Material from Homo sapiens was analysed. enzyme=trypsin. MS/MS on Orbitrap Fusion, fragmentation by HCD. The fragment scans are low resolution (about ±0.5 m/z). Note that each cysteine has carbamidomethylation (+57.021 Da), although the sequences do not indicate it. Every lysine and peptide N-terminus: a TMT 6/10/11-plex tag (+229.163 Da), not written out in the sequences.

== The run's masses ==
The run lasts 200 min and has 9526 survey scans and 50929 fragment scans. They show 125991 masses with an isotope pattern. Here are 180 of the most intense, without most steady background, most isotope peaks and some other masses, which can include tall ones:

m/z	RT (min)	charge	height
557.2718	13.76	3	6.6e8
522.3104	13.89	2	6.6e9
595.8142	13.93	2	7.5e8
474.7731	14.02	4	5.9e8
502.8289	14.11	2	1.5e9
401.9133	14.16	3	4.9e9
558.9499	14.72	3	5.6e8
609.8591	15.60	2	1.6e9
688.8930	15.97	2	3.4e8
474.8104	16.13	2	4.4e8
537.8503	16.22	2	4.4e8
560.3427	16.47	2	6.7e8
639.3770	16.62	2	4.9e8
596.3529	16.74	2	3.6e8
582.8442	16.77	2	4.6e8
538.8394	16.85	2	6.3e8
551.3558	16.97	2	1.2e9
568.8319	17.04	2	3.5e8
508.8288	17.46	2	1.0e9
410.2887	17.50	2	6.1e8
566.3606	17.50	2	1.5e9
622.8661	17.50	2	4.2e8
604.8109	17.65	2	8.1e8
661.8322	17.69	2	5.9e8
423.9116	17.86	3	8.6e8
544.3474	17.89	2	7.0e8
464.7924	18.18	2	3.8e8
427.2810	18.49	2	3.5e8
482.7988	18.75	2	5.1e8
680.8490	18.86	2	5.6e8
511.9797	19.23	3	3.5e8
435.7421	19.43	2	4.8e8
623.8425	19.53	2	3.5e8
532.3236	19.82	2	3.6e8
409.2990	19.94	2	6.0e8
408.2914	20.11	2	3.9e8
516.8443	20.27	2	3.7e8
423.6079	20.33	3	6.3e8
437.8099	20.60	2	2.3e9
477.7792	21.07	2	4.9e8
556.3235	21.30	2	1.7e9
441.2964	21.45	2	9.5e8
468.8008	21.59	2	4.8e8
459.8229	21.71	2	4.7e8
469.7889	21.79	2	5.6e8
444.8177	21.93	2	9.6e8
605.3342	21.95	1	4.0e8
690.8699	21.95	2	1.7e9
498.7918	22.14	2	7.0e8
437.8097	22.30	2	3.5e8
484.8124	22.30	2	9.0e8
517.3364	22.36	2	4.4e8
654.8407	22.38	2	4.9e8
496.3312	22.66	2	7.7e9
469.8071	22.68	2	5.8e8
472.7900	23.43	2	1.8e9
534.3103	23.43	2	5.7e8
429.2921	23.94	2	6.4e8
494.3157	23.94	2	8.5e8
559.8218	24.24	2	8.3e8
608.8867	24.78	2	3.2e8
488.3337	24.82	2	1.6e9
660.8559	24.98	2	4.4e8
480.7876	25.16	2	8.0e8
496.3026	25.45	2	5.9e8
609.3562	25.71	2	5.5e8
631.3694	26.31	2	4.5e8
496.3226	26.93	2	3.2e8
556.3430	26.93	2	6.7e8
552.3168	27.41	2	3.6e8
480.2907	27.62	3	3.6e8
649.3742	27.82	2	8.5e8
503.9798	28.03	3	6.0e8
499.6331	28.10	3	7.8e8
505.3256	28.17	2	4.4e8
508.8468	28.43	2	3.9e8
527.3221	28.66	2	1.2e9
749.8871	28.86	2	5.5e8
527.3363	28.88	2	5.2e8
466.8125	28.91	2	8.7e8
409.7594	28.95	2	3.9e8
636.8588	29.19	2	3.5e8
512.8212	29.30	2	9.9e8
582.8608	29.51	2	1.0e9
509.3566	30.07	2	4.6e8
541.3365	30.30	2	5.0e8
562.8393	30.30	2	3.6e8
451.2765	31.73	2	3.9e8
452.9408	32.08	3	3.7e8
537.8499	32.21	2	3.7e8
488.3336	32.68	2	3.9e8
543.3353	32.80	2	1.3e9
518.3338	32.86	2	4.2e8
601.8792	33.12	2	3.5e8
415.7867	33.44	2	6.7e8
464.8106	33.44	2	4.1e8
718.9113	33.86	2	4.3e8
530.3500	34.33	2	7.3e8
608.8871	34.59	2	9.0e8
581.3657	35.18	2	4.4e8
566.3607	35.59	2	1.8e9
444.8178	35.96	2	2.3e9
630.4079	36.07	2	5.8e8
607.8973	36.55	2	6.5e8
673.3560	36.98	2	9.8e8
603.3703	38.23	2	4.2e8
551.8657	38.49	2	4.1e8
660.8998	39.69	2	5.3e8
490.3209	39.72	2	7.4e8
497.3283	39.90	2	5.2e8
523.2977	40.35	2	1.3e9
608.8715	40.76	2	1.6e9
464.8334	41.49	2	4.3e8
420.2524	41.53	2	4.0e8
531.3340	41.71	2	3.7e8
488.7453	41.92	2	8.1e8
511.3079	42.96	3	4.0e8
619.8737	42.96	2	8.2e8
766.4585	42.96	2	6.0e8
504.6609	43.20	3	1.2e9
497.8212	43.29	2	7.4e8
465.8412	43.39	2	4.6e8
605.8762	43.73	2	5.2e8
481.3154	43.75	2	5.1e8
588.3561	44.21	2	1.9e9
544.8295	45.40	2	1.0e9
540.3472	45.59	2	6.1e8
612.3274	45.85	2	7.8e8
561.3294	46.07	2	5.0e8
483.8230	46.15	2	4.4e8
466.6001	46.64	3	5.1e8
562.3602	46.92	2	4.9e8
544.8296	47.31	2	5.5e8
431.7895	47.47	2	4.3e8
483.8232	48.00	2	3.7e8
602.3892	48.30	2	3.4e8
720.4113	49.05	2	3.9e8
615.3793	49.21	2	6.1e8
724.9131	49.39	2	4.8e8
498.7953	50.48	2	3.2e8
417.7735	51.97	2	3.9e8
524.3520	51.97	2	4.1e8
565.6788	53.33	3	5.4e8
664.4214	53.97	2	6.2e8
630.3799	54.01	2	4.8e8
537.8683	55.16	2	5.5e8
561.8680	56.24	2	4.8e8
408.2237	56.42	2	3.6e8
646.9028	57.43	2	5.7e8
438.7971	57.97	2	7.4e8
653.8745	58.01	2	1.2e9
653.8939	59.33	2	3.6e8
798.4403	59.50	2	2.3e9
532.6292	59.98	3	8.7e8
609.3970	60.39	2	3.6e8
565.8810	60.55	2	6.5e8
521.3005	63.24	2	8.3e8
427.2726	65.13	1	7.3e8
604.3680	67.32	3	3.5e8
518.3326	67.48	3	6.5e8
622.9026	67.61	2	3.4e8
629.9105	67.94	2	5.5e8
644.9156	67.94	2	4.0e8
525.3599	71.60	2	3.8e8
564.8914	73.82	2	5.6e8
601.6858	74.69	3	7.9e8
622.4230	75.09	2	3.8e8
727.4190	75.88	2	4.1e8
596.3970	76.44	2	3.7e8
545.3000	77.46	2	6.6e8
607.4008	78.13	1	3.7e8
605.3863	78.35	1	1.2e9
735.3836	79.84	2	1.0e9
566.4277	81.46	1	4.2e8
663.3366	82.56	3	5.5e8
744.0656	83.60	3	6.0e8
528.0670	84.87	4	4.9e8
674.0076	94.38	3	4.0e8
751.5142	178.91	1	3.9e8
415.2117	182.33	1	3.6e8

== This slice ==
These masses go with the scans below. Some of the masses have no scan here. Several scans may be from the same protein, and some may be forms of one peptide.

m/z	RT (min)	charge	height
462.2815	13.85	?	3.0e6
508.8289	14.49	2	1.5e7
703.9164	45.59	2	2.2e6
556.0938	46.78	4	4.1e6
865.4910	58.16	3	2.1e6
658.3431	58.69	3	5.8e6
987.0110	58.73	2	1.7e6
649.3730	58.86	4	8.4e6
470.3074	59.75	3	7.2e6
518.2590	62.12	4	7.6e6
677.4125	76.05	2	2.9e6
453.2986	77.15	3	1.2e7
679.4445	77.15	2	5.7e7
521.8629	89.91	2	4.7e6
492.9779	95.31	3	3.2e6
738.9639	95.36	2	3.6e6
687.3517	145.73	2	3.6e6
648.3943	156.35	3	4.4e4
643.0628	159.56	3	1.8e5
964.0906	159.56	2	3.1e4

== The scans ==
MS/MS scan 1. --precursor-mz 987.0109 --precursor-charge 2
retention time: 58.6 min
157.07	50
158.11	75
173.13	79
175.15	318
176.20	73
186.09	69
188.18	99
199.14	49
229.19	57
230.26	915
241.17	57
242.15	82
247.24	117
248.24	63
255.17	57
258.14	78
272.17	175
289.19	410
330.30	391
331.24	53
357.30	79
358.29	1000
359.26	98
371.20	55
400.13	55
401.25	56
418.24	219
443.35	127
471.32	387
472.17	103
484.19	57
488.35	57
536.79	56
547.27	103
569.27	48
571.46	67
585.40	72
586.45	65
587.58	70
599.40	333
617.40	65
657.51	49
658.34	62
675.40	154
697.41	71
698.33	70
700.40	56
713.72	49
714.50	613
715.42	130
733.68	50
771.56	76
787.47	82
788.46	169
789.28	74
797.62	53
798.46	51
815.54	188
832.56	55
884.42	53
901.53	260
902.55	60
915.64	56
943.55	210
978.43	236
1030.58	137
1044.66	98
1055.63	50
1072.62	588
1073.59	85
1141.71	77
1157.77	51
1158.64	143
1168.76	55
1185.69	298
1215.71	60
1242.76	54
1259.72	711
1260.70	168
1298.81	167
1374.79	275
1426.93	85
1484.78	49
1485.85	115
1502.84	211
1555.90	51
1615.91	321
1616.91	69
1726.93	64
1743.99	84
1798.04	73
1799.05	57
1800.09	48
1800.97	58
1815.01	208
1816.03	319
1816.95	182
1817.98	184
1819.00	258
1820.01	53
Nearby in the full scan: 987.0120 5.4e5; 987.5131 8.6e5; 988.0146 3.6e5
Possible sequences:
1) QLQDTQELLQEENR: 0.99
Marked peaks: y1-H2O (157.07); y1-NH3 (158.11); y1 (175.15); y2-NH3 (272.17); y2 (289.19); a1 (330.30); b1 (358.29); b1 isotope (359.26); y3-NH3 (401.25); y3 (418.24); a2 (443.35); b2 (471.32); b2 isotope (472.17); y4 (547.27); a3 (571.46); b3 (599.40); y5-NH3 (658.34); y5 (675.40); b4-NH3 (697.41); b4 (714.50); b4 isotope (715.42); a5 (787.47); y6 (788.46); y6 isotope (789.28); b5-H2O (797.62); b5 (815.54); y7-NH3 (884.42); y7 (901.53); y7 isotope (902.55); a6 (915.64); b6 (943.55); y8 (1030.58); a7 (1044.66); b7-NH3 (1055.63); b7 (1072.62); b7 isotope (1073.59); a8 (1157.77); y9 (1158.64); b8-NH3 (1168.76); b8 (1185.69); y10 (1259.72); y10 isotope (1260.70); b9 (1298.81); y11 (1374.79); b10 (1426.93); y12-H2O (1484.78); y12 (1502.84); b11 (1555.90); y13 (1615.91); y13 isotope (1616.91)

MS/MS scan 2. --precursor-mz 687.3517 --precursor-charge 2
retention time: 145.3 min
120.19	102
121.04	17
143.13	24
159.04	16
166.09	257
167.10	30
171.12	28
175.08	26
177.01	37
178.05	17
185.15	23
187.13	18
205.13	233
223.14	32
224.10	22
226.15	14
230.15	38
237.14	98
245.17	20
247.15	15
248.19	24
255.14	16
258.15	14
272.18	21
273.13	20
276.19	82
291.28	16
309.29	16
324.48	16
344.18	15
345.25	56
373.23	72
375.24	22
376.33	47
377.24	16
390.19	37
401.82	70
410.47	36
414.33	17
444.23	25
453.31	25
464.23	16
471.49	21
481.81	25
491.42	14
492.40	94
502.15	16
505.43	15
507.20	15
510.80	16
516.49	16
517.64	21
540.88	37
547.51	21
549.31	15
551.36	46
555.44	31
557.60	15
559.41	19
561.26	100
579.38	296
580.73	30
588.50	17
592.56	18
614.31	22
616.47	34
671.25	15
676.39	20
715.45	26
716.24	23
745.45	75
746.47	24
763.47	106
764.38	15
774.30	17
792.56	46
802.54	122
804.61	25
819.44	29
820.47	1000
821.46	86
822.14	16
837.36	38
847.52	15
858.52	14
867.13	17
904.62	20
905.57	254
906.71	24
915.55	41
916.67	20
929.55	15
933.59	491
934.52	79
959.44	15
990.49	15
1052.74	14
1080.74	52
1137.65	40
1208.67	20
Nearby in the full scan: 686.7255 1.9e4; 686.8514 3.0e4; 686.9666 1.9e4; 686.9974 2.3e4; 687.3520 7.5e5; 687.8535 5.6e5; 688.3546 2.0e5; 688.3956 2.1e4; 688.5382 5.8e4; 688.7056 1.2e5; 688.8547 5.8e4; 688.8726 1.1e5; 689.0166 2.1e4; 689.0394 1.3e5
Possible sequences:
1) DFSPSGIFGAF: 0.99
Marked peaks: imm. F (120.19); y1 (166.09); y2 (237.14); y3-H2O (276.19); b1 (345.25); b2 (492.40); a3 (551.36); b3-H2O (561.26); b3 (579.38); b4 (676.39); b5-H2O (745.45); b5-H2O isotope (746.47); b5 (763.47); b5 isotope (764.38); b6-H2O (802.54); b6 (820.47); b6 isotope (821.46); a7 (905.57); b7-H2O (915.55); b7-H2O isotope (916.67); b7 (933.59); b7 isotope (934.52); b8 (1080.74); b9 (1137.65); b10 (1208.67)

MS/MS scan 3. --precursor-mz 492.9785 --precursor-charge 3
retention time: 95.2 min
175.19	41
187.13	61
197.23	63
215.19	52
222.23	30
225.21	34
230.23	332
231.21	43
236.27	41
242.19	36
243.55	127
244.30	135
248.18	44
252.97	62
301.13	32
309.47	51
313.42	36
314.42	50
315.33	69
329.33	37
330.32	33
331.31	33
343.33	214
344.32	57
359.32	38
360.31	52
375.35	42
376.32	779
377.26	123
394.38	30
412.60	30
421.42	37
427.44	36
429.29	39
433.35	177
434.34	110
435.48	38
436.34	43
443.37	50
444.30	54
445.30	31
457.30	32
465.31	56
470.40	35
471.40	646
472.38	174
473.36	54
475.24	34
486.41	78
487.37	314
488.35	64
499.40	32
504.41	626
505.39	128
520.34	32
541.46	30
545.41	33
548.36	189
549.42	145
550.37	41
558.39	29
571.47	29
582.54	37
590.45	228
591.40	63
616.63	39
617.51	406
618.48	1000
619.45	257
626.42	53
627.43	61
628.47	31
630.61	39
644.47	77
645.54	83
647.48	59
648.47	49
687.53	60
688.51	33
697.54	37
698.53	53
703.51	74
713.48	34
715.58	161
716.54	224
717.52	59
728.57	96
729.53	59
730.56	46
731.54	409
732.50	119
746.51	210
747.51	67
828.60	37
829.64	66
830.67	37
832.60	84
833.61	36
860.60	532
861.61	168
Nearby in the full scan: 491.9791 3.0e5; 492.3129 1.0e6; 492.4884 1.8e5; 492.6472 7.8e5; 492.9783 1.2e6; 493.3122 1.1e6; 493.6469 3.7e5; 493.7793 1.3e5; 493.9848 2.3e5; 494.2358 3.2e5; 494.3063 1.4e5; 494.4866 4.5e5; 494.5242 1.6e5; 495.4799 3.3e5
Possible sequences:
1) LQFLELQK: 0.99
Marked peaks: a1 (315.33); b1 (343.33); y1 (376.32); y1 isotope (377.26); a2 (443.37); b2 (471.40); b2 isotope (472.38); y2 (504.41); y2 isotope (505.39); a3 (590.45); y3 (617.51); b3 (618.48); b3 isotope (619.45); b4 (731.54); b4 isotope (732.50); y4 (746.51); y4 isotope (747.51); b5 (860.60); b5 isotope (861.61)

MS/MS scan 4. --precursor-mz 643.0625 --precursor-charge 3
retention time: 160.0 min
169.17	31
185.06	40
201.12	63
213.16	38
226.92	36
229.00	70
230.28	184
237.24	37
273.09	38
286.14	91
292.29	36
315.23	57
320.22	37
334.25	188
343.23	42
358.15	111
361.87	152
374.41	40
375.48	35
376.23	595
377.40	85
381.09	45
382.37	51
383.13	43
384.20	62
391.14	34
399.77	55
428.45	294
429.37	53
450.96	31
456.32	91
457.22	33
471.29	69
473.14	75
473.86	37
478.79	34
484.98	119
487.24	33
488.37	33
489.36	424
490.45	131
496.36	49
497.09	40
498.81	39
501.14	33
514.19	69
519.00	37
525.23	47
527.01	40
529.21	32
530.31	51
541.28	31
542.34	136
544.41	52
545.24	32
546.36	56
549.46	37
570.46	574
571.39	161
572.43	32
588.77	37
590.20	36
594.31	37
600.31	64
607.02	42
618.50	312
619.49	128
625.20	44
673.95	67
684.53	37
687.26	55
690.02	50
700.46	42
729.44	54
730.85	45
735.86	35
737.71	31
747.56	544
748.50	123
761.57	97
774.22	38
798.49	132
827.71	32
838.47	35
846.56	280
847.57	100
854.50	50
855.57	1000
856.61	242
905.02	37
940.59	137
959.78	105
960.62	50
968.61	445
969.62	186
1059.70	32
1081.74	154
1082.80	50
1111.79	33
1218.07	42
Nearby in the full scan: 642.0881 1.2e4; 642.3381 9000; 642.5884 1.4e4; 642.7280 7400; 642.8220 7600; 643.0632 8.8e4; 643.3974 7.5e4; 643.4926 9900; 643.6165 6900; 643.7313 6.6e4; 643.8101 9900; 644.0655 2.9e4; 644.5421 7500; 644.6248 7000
Possible sequences:
1) IINPMGLLVEELK: 0.99
Marked peaks: b4++ (334.25); b1 (343.23); y1 (376.23); y1 isotope (377.40); a2 or b6++ (428.45); b2 (456.32); b2 isotope (457.22); b7++ (484.98); y2 (489.36); y2 isotope (490.45); b3 (570.46); b3 isotope (571.39); y3 (618.50); y3 isotope (619.49); y4 (747.56); y4 isotope (748.50); b5 (798.49); y5 (846.56); y5 isotope (847.57); b6 (855.57); b6 isotope (856.61); y6 (959.78); y6 isotope (960.62); b7 (968.61); b7 isotope (969.62); b8 (1081.74); b8 isotope (1082.80)

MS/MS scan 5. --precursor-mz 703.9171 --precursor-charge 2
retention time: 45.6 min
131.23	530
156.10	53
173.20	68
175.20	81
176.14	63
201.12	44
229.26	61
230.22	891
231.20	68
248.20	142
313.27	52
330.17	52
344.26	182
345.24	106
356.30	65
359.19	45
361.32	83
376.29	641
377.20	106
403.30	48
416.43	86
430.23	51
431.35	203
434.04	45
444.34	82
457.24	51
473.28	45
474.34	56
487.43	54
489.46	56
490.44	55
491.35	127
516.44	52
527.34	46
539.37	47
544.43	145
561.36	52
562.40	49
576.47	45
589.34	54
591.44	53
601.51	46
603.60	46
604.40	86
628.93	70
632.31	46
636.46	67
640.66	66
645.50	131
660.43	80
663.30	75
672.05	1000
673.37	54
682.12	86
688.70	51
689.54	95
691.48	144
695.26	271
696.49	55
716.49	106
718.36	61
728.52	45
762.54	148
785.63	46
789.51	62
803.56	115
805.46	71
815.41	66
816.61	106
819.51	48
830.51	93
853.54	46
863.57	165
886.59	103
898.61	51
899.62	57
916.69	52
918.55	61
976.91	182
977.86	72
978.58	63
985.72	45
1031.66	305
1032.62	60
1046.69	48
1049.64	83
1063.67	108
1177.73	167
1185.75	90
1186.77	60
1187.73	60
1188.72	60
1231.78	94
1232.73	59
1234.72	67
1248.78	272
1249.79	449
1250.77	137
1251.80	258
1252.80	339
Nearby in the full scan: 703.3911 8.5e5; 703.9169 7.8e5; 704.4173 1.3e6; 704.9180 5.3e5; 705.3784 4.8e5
Possible sequences:
1) NSLTASLDK: 0.99
Marked peaks: b1 (344.26); y1 (376.29); y1 isotope (377.20); a2 (403.30); b2 (431.35); y2-H2O (473.28); y2-NH3 (474.34); y2 (491.35); a3 (516.44); b3-NH3 (527.34); b3 (544.43); y3 (604.40); b4 (645.50); y4 (691.48); precursor-H2O++ (695.26); b5 (716.49); y5 (762.54); b6 (803.56); y6 (863.57); b7-H2O (898.61); b7-NH3 (899.62); b7 (916.69); b8 (1031.66); b8 isotope (1032.62); y8-NH3 (1046.69); y8 (1063.67)

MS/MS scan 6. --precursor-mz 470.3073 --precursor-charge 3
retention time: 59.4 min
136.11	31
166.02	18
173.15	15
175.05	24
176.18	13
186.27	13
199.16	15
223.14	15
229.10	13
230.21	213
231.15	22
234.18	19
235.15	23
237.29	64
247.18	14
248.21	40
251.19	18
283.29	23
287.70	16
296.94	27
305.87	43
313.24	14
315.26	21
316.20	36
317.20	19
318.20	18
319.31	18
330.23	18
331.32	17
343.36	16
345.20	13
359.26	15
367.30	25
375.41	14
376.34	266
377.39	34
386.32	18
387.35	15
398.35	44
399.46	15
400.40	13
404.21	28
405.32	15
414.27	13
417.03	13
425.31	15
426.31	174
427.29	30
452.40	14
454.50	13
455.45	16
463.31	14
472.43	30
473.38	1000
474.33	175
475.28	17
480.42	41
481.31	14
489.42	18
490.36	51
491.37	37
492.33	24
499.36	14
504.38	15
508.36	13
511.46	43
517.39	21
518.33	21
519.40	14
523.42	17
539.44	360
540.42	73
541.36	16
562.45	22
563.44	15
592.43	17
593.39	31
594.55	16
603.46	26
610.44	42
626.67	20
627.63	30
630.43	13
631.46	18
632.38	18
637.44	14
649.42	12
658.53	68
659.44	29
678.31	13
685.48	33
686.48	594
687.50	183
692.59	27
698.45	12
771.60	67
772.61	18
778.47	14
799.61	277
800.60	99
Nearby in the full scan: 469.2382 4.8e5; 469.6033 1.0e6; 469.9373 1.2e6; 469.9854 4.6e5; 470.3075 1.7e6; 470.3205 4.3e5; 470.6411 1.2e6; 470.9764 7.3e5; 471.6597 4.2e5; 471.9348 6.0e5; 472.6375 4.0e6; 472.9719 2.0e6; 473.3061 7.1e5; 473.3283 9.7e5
Possible sequences:
1) PVIFLHPK: 0.99
Marked peaks: y1 (376.34); y1 isotope (377.39); a2 (398.35); b2 (426.31); b2 isotope (427.29); y2 (473.38); y2 isotope (474.33); a3 (511.46); b7++ (517.39); b3 (539.44); b3 isotope (540.42); y3-NH3 (593.39); y3-NH3 isotope (594.55); y3 (610.44); b4 (686.48); b4 isotope (687.50); b5 (799.61); b5 isotope (800.60)

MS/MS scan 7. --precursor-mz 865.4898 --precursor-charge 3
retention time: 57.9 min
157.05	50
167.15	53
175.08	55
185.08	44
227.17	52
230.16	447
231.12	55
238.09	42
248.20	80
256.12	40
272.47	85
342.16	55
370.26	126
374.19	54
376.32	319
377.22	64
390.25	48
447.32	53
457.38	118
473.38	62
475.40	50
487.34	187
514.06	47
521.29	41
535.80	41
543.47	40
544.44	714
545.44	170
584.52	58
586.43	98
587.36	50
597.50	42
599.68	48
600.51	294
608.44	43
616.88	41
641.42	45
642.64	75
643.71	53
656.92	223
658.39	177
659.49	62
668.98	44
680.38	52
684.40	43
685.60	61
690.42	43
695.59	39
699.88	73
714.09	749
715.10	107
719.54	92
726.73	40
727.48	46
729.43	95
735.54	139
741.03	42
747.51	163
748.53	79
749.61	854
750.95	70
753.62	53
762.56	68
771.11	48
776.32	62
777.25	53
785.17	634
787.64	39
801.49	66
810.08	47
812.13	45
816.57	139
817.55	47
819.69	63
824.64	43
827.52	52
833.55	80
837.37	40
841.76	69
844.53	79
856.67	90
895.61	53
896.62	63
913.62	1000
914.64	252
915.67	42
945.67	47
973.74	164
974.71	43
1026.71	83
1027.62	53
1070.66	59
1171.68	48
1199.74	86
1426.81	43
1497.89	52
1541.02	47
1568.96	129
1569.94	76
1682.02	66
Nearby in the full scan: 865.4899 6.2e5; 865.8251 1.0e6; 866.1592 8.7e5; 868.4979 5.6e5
Possible sequences:
1) CKPEPELNAAIPSANPAK: 0.99
Marked peaks: y1 (376.32); y1 isotope (377.22); b1 (390.25); y2 (447.32); y7++ (457.38); b4++ (487.34); y3 (544.44); y3 isotope (545.44); b6++ (600.51); y4-NH3 (641.42); b7++ (656.92); y4 (658.39); y4 isotope (659.49); b8++ (714.09); a2 (719.54); y5 (729.43); b2 (747.51); b2 isotope (748.53); b9++ (749.61); b10++ (785.17); y6 (816.57); y6 isotope (817.55); b3-NH3 (827.52); b11++ (841.76); b3 (844.53); y7-H2O (895.61); y7 (913.62); y7 isotope (914.64); a4 (945.67); b4 (973.74); b4 isotope (974.71); y8 (1026.71); y8 isotope (1027.62); b5 (1070.66); a6 (1171.68); b6 (1199.74); b8 (1426.81); b9 (1497.89); b10 (1568.96); b10 isotope (1569.94); b11 (1682.02)

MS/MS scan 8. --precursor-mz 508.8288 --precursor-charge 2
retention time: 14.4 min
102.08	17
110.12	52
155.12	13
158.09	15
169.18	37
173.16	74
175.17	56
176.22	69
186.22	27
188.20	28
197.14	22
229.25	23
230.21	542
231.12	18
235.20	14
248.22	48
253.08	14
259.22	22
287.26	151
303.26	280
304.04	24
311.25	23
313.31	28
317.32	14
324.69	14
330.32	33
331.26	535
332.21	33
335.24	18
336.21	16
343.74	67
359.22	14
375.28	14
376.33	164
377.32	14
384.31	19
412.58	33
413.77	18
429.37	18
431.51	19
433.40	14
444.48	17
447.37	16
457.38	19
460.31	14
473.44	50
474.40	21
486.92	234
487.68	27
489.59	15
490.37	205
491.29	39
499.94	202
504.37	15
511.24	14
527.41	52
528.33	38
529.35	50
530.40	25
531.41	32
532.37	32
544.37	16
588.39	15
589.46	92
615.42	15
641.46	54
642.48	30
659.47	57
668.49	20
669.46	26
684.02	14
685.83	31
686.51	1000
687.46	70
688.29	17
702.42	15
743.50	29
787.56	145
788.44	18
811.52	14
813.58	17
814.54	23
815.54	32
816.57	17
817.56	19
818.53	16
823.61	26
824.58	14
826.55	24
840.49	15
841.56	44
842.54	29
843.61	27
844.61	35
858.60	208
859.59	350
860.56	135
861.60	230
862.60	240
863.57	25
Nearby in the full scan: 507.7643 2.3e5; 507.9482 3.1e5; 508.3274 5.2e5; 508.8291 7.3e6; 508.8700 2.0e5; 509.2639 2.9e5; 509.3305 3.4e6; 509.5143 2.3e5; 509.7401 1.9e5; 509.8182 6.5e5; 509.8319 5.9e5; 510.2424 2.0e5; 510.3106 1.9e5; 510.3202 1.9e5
Possible sequences: unknown

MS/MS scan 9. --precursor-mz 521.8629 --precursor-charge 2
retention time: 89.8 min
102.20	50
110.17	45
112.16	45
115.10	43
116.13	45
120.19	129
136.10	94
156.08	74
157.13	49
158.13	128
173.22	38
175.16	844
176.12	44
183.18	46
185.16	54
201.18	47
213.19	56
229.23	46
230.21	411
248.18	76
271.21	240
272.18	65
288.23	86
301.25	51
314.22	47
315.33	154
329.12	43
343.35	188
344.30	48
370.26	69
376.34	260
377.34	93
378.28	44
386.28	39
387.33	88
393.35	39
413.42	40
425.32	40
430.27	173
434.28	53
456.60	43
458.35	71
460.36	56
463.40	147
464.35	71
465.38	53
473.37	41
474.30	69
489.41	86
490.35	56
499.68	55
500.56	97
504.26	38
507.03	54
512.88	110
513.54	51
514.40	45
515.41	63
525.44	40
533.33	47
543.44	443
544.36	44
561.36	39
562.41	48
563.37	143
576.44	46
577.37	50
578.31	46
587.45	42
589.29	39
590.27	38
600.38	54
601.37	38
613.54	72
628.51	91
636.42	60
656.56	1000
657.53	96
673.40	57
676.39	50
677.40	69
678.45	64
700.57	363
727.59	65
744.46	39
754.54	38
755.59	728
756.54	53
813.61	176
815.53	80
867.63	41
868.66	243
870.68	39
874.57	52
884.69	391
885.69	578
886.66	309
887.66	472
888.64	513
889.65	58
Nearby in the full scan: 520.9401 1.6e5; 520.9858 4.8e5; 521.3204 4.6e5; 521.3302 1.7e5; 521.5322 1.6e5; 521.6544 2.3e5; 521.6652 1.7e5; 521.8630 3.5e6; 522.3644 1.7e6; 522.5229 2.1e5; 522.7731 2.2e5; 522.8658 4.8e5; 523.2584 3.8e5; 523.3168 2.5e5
Possible sequences:
1) LSLLVLR: 0.99
Marked peaks: y1-NH3 (158.13); y1 (175.16); y2-NH3 (271.21); y2 (288.23); a1 (315.33); b1 (343.35); y3-NH3 (370.26); y3 (387.33); b2 (430.27); y4 (500.56); precursor-H2O++ (512.88); a3 (515.41); b3-H2O (525.44); b3 (543.44); b3 isotope (544.36); y5 (613.54); a4 (628.51); b4 (656.56); b4 isotope (657.53); y6 (700.57); b5 (755.59); b5 isotope (756.54); b6 (868.66)

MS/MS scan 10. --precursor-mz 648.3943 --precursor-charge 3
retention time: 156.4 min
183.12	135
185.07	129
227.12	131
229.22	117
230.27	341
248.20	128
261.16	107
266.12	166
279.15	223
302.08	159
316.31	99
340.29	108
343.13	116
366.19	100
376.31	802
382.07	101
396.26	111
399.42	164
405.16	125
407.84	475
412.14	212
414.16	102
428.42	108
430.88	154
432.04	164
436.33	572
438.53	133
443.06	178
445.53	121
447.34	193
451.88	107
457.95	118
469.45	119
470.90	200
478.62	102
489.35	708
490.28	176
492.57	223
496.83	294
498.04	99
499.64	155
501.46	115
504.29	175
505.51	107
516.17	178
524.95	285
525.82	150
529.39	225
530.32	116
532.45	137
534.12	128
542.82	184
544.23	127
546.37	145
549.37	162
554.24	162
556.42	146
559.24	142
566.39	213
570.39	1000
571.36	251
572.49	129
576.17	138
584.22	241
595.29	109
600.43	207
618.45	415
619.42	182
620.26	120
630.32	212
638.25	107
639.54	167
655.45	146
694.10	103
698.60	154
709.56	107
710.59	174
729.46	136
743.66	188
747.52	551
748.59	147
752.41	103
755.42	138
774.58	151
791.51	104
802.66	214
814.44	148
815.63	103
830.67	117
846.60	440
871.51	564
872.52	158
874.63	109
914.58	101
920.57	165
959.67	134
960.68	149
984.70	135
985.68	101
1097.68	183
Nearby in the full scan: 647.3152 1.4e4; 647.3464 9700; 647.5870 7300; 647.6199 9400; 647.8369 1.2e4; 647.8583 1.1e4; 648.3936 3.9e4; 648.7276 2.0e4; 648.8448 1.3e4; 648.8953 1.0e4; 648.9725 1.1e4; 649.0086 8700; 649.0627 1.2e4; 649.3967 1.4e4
Compared with scan 4, the neutral mass is about 16.00 Da heavier. The peaks in common include scan 4's b3, y1, y2, y3, y4, y5 and y6. Moved by the same mass: that scan's b5 to 814.44, b6 to 871.51, b8 to 1097.68.
Possible sequences:
1) IINPM[Oxidation]GLLVEELK: 0.99
Marked peaks: y1 (376.31); b5++ (407.84); a2 (428.42); b6++ (436.33); y2 (489.35); y2 isotope (490.28); b8++ (549.37); b3 (570.39); b3 isotope (571.36); y3-H2O (600.43); y3 (618.45); y3 isotope (619.42); y4-H2O (729.46); y4 (747.52); y4 isotope (748.59); b5 (814.44); y5 (846.60); b6 (871.51); b6 isotope (872.52); y6 (959.67); b8 (1097.68)

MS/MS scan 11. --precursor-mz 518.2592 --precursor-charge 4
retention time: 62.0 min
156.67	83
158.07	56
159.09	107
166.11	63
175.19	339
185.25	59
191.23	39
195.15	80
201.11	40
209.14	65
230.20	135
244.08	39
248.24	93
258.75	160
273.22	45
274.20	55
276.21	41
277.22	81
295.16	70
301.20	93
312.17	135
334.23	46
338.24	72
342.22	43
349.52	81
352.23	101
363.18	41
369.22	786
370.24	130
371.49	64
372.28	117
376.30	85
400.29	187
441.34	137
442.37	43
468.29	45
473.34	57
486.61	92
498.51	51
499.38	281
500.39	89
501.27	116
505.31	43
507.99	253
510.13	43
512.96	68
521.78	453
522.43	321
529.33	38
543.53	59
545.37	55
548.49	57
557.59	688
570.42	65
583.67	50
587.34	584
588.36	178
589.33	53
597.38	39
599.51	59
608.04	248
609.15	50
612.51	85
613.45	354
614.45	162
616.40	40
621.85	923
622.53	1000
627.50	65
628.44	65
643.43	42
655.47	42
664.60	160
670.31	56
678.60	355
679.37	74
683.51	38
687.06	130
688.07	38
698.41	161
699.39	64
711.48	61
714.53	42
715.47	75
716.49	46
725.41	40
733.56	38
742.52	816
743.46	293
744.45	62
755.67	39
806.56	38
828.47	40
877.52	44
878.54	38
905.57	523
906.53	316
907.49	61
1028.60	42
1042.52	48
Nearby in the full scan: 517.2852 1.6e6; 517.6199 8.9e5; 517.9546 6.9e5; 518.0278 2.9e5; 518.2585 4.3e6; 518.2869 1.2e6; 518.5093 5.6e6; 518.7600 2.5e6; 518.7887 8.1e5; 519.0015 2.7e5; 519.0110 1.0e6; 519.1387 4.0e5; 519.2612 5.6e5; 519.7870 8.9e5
Possible sequences:
1) PNWDYHAEIQAFGHR: 0.99
Marked peaks: y2++ (156.67); imm. W (159.09); y1 (175.19); y4++ (258.75); y7+++ (277.22); y2 (312.17); y3-NH3 (352.23); y3 (369.22); y3 isotope (370.24); b2 (441.34); b2 isotope (442.37); y4-NH3 (499.38); y4-NH3 isotope (500.39); b6++ (521.78); b7++ (557.59); y5 (587.34); y5 isotope (588.36); a3 (599.51); b8++ (621.85); b3 (627.50); b9++ (678.60); y6-NH3 (698.41); y6-NH3 isotope (699.39); y6 (715.47); y6 isotope (716.49); b4-NH3 (725.41); b10++ or b4 (742.52); y7 (828.47); b5 (905.57); b5 isotope (906.53); y9 (1028.60); b6 (1042.52)

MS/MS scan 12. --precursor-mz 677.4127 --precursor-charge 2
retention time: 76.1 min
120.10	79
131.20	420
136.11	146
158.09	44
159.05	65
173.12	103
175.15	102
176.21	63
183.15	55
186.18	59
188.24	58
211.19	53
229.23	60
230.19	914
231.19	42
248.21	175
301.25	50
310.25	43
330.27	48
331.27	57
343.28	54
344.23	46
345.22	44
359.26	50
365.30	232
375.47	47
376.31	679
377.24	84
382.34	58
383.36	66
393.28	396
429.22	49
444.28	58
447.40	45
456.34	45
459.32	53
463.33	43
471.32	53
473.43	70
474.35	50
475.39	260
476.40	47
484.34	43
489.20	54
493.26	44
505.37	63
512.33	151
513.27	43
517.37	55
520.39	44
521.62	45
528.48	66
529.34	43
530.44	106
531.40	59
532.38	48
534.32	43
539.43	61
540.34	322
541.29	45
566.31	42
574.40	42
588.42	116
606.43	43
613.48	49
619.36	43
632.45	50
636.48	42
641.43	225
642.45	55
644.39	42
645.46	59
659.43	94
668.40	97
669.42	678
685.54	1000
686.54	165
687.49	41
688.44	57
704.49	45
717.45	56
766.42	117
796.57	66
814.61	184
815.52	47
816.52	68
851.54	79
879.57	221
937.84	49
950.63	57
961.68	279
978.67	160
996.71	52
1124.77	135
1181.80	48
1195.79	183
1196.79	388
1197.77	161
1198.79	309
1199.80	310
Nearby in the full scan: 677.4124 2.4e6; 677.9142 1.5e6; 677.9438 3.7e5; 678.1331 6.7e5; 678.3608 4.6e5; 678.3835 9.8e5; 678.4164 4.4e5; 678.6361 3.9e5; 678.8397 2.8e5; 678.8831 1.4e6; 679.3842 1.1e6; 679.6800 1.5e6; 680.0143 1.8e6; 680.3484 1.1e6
Possible sequences:
1) YFEPLVK: 0.99
Marked peaks: imm. F (120.10); imm. Y (136.11); y1-NH3 (359.26); a1 (365.30); y1 (376.31); y1 isotope (377.24); b1 (393.28); y2 (475.39); y2 isotope (476.40); a2 (512.33); b2 (540.34); b2 isotope (541.29); y3 (588.42); a3 (641.43); precursor-H2O++ (668.40); b3 (669.42); y4 (685.54); y4 isotope (686.54); b4 (766.42); y5-H2O (796.57); y5 (814.61); y5 isotope (815.52); a5 (851.54); b5 (879.57); a6 (950.63); y6 (961.68); b6 (978.67)

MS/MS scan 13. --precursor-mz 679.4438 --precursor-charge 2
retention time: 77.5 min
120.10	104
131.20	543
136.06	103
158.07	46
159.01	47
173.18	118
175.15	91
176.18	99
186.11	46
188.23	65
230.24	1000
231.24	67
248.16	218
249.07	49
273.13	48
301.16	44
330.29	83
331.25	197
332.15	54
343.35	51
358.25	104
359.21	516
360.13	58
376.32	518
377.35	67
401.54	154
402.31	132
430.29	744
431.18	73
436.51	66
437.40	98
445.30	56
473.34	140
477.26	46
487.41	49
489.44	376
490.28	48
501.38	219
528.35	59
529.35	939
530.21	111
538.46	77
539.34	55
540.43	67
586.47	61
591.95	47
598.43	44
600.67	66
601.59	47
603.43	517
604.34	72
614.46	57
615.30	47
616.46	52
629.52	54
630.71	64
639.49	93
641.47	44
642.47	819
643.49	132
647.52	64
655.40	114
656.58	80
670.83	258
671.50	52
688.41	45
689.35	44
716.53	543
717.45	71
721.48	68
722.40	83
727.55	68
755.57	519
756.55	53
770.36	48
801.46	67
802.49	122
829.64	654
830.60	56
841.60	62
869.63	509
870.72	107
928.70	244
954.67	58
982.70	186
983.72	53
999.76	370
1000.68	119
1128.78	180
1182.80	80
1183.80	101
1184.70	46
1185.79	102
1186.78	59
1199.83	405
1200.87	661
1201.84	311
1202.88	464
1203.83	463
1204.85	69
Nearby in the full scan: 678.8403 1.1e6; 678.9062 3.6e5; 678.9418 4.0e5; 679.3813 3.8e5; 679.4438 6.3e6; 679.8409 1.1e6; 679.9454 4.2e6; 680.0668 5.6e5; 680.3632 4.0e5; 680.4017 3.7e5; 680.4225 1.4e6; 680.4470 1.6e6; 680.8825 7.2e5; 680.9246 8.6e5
Possible sequences:
1) EAVLLNLK: 0.99
Marked peaks: a1 (331.25); y1-H2O (358.25); b1 (359.21); b1 isotope (360.13); y1 (376.32); y1 isotope (377.35); b2 (430.29); b2 isotope (431.18); y2 (489.44); y2 isotope (490.28); a3 (501.38); b3 (529.35); b3 isotope (530.21); y3-NH3 (586.47); y3 (603.43); y3 isotope (604.34); a4 (614.46); b4 (642.47); b4 isotope (643.49); precursor-H2O++ (670.83); y4 (716.53); y4 isotope (717.45); a5 (727.55); b5 (755.57); b5 isotope (756.55); y5 (829.64); y5 isotope (830.60); a6 (841.60); b6 (869.63); b6 isotope (870.72); y6 (928.70); a7 (954.67); b7 (982.70); b7 isotope (983.72); y7 (999.76); y7 isotope (1000.68)

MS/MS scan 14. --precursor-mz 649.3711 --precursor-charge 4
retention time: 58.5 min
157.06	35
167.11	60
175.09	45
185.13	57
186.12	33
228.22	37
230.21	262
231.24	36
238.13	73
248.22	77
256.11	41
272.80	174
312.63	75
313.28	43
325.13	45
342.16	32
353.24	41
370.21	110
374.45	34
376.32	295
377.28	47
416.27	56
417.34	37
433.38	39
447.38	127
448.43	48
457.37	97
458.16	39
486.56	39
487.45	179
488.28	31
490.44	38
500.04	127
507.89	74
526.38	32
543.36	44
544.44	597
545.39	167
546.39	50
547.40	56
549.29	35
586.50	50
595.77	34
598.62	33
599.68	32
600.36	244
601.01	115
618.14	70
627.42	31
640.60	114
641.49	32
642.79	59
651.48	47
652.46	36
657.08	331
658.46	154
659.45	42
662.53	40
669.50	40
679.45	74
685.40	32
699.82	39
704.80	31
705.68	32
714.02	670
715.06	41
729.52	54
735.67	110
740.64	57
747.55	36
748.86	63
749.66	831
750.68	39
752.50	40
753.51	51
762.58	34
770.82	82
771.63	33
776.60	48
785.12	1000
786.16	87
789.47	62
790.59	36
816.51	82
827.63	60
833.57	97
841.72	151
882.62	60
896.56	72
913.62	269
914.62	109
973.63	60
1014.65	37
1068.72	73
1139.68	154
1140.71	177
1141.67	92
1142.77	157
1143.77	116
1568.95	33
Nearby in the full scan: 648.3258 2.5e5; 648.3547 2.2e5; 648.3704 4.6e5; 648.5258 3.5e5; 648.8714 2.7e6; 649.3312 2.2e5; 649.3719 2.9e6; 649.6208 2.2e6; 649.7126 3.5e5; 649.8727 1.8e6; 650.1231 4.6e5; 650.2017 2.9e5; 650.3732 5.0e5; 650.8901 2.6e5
The same neutral mass as scan 7, in a different charge state. The peaks in common include scan 7's b11++, y1, y2, y3, y4, y6, y7 and y7++.
Possible sequences:
1) CKPEPELNAAIPSANPAK: 0.99
Marked peaks: y3++ (272.80); y1 (376.32); y1 isotope (377.28); y2 (447.38); y2 isotope (448.43); y7++ (457.37); b4++ (487.45); y3-H2O (526.38); y3 (544.44); y3 isotope (545.39); y9++ (549.29); b6++ (600.36); b7++ (657.08); y4 (658.46); y4 isotope (659.45); b8++ (714.02); b2 (747.55); b9++ (749.66); b10++ (785.12); y6 (816.51); b3-NH3 (827.63); b11++ (841.72); y7-NH3 (896.56); y7 (913.62); y7 isotope (914.62); b4 (973.63); b10 (1568.95)

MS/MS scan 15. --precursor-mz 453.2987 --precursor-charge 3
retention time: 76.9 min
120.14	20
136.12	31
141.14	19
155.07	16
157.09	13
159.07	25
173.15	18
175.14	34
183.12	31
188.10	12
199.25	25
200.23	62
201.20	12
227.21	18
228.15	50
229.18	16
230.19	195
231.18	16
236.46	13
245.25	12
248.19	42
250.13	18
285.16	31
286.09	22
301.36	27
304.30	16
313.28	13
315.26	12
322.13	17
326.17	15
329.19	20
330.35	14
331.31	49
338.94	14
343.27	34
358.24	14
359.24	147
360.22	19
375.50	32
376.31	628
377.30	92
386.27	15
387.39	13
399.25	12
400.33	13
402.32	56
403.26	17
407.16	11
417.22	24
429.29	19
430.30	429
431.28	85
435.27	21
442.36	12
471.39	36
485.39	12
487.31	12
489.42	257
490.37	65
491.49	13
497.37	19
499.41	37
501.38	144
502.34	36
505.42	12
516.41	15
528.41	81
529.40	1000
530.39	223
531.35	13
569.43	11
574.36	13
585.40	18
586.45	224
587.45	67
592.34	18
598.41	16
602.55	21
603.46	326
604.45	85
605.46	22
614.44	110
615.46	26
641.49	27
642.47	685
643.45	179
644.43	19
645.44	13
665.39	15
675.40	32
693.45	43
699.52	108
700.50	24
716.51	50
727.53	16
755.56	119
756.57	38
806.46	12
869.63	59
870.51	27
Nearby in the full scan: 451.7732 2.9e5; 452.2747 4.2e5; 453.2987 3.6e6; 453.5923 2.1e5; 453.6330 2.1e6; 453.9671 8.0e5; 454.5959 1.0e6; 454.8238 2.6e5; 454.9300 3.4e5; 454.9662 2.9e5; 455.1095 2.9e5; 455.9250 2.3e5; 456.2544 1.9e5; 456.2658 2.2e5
Same neutral mass as scan 13, at another charge. The peaks in common include scan 13's b3, b4, b5, b6, y1, y2, y3 and y4.
Possible sequences:
1) EAVLLNLK: 0.99
Marked peaks: a1 (331.31); b1 (359.24); b1 isotope (360.22); y1 (376.31); y1 isotope (377.30); a2 (402.32); b2 (430.30); b2 isotope (431.28); b6++ (435.27); y2-H2O (471.39); y2 (489.42); y2 isotope (490.37); a3 (501.38); b3 (529.40); b3 isotope (530.39); y3-NH3 (586.45); y3-NH3 isotope (587.45); y3 (603.46); y3 isotope (604.45); a4 (614.44); b4 (642.47); b4 isotope (643.45); y4-NH3 (699.52); y4-NH3 isotope (700.50); y4 (716.51); b5 (755.56); b5 isotope (756.57); b6 (869.63); b6 isotope (870.51)

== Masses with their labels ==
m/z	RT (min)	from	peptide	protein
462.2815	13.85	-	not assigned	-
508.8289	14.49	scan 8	not assigned	-
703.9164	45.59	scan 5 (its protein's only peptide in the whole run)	NSLTASLDK	SYTL2 (rests on one peptide)
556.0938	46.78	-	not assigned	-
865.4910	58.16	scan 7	CKPEPELNAAIPSANPAK	PDCD6IP
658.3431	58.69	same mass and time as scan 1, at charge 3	QLQDTQELLQEENR	MYH9
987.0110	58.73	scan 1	QLQDTQELLQEENR	MYH9
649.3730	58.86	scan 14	CKPEPELNAAIPSANPAK	PDCD6IP
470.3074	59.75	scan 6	PVIFLHPK	MCEE
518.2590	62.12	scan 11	PNWDYHAEIQAFGHR	MRPL44
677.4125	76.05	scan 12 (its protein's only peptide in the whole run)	YFEPLVK	MCM10 (rests on one peptide)
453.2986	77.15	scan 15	EAVLLNLK	MRPL44
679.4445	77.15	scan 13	EAVLLNLK	MRPL44
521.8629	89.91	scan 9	LSLLVLR	TJP3
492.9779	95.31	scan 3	LQFLELQK	RINT1
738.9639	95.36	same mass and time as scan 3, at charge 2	LQFLELQK	RINT1
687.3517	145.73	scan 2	DFSPSGIFGAF	ATP5MF (or a close relative)
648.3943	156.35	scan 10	IINPM[Oxidation]GLLVEELK	MRPL44
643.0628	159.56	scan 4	IINPMGLLVEELK	MRPL44
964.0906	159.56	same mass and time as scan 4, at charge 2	IINPMGLLVEELK	MRPL44

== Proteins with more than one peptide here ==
- Scans 4, 10, 11, 13 and 15: 3 peptides of Large ribosomal subunit protein mL44 (MRPL44, Q9H9J2). These scans cover residues 64-78, 113-120 and 234-246 of its 332 residues.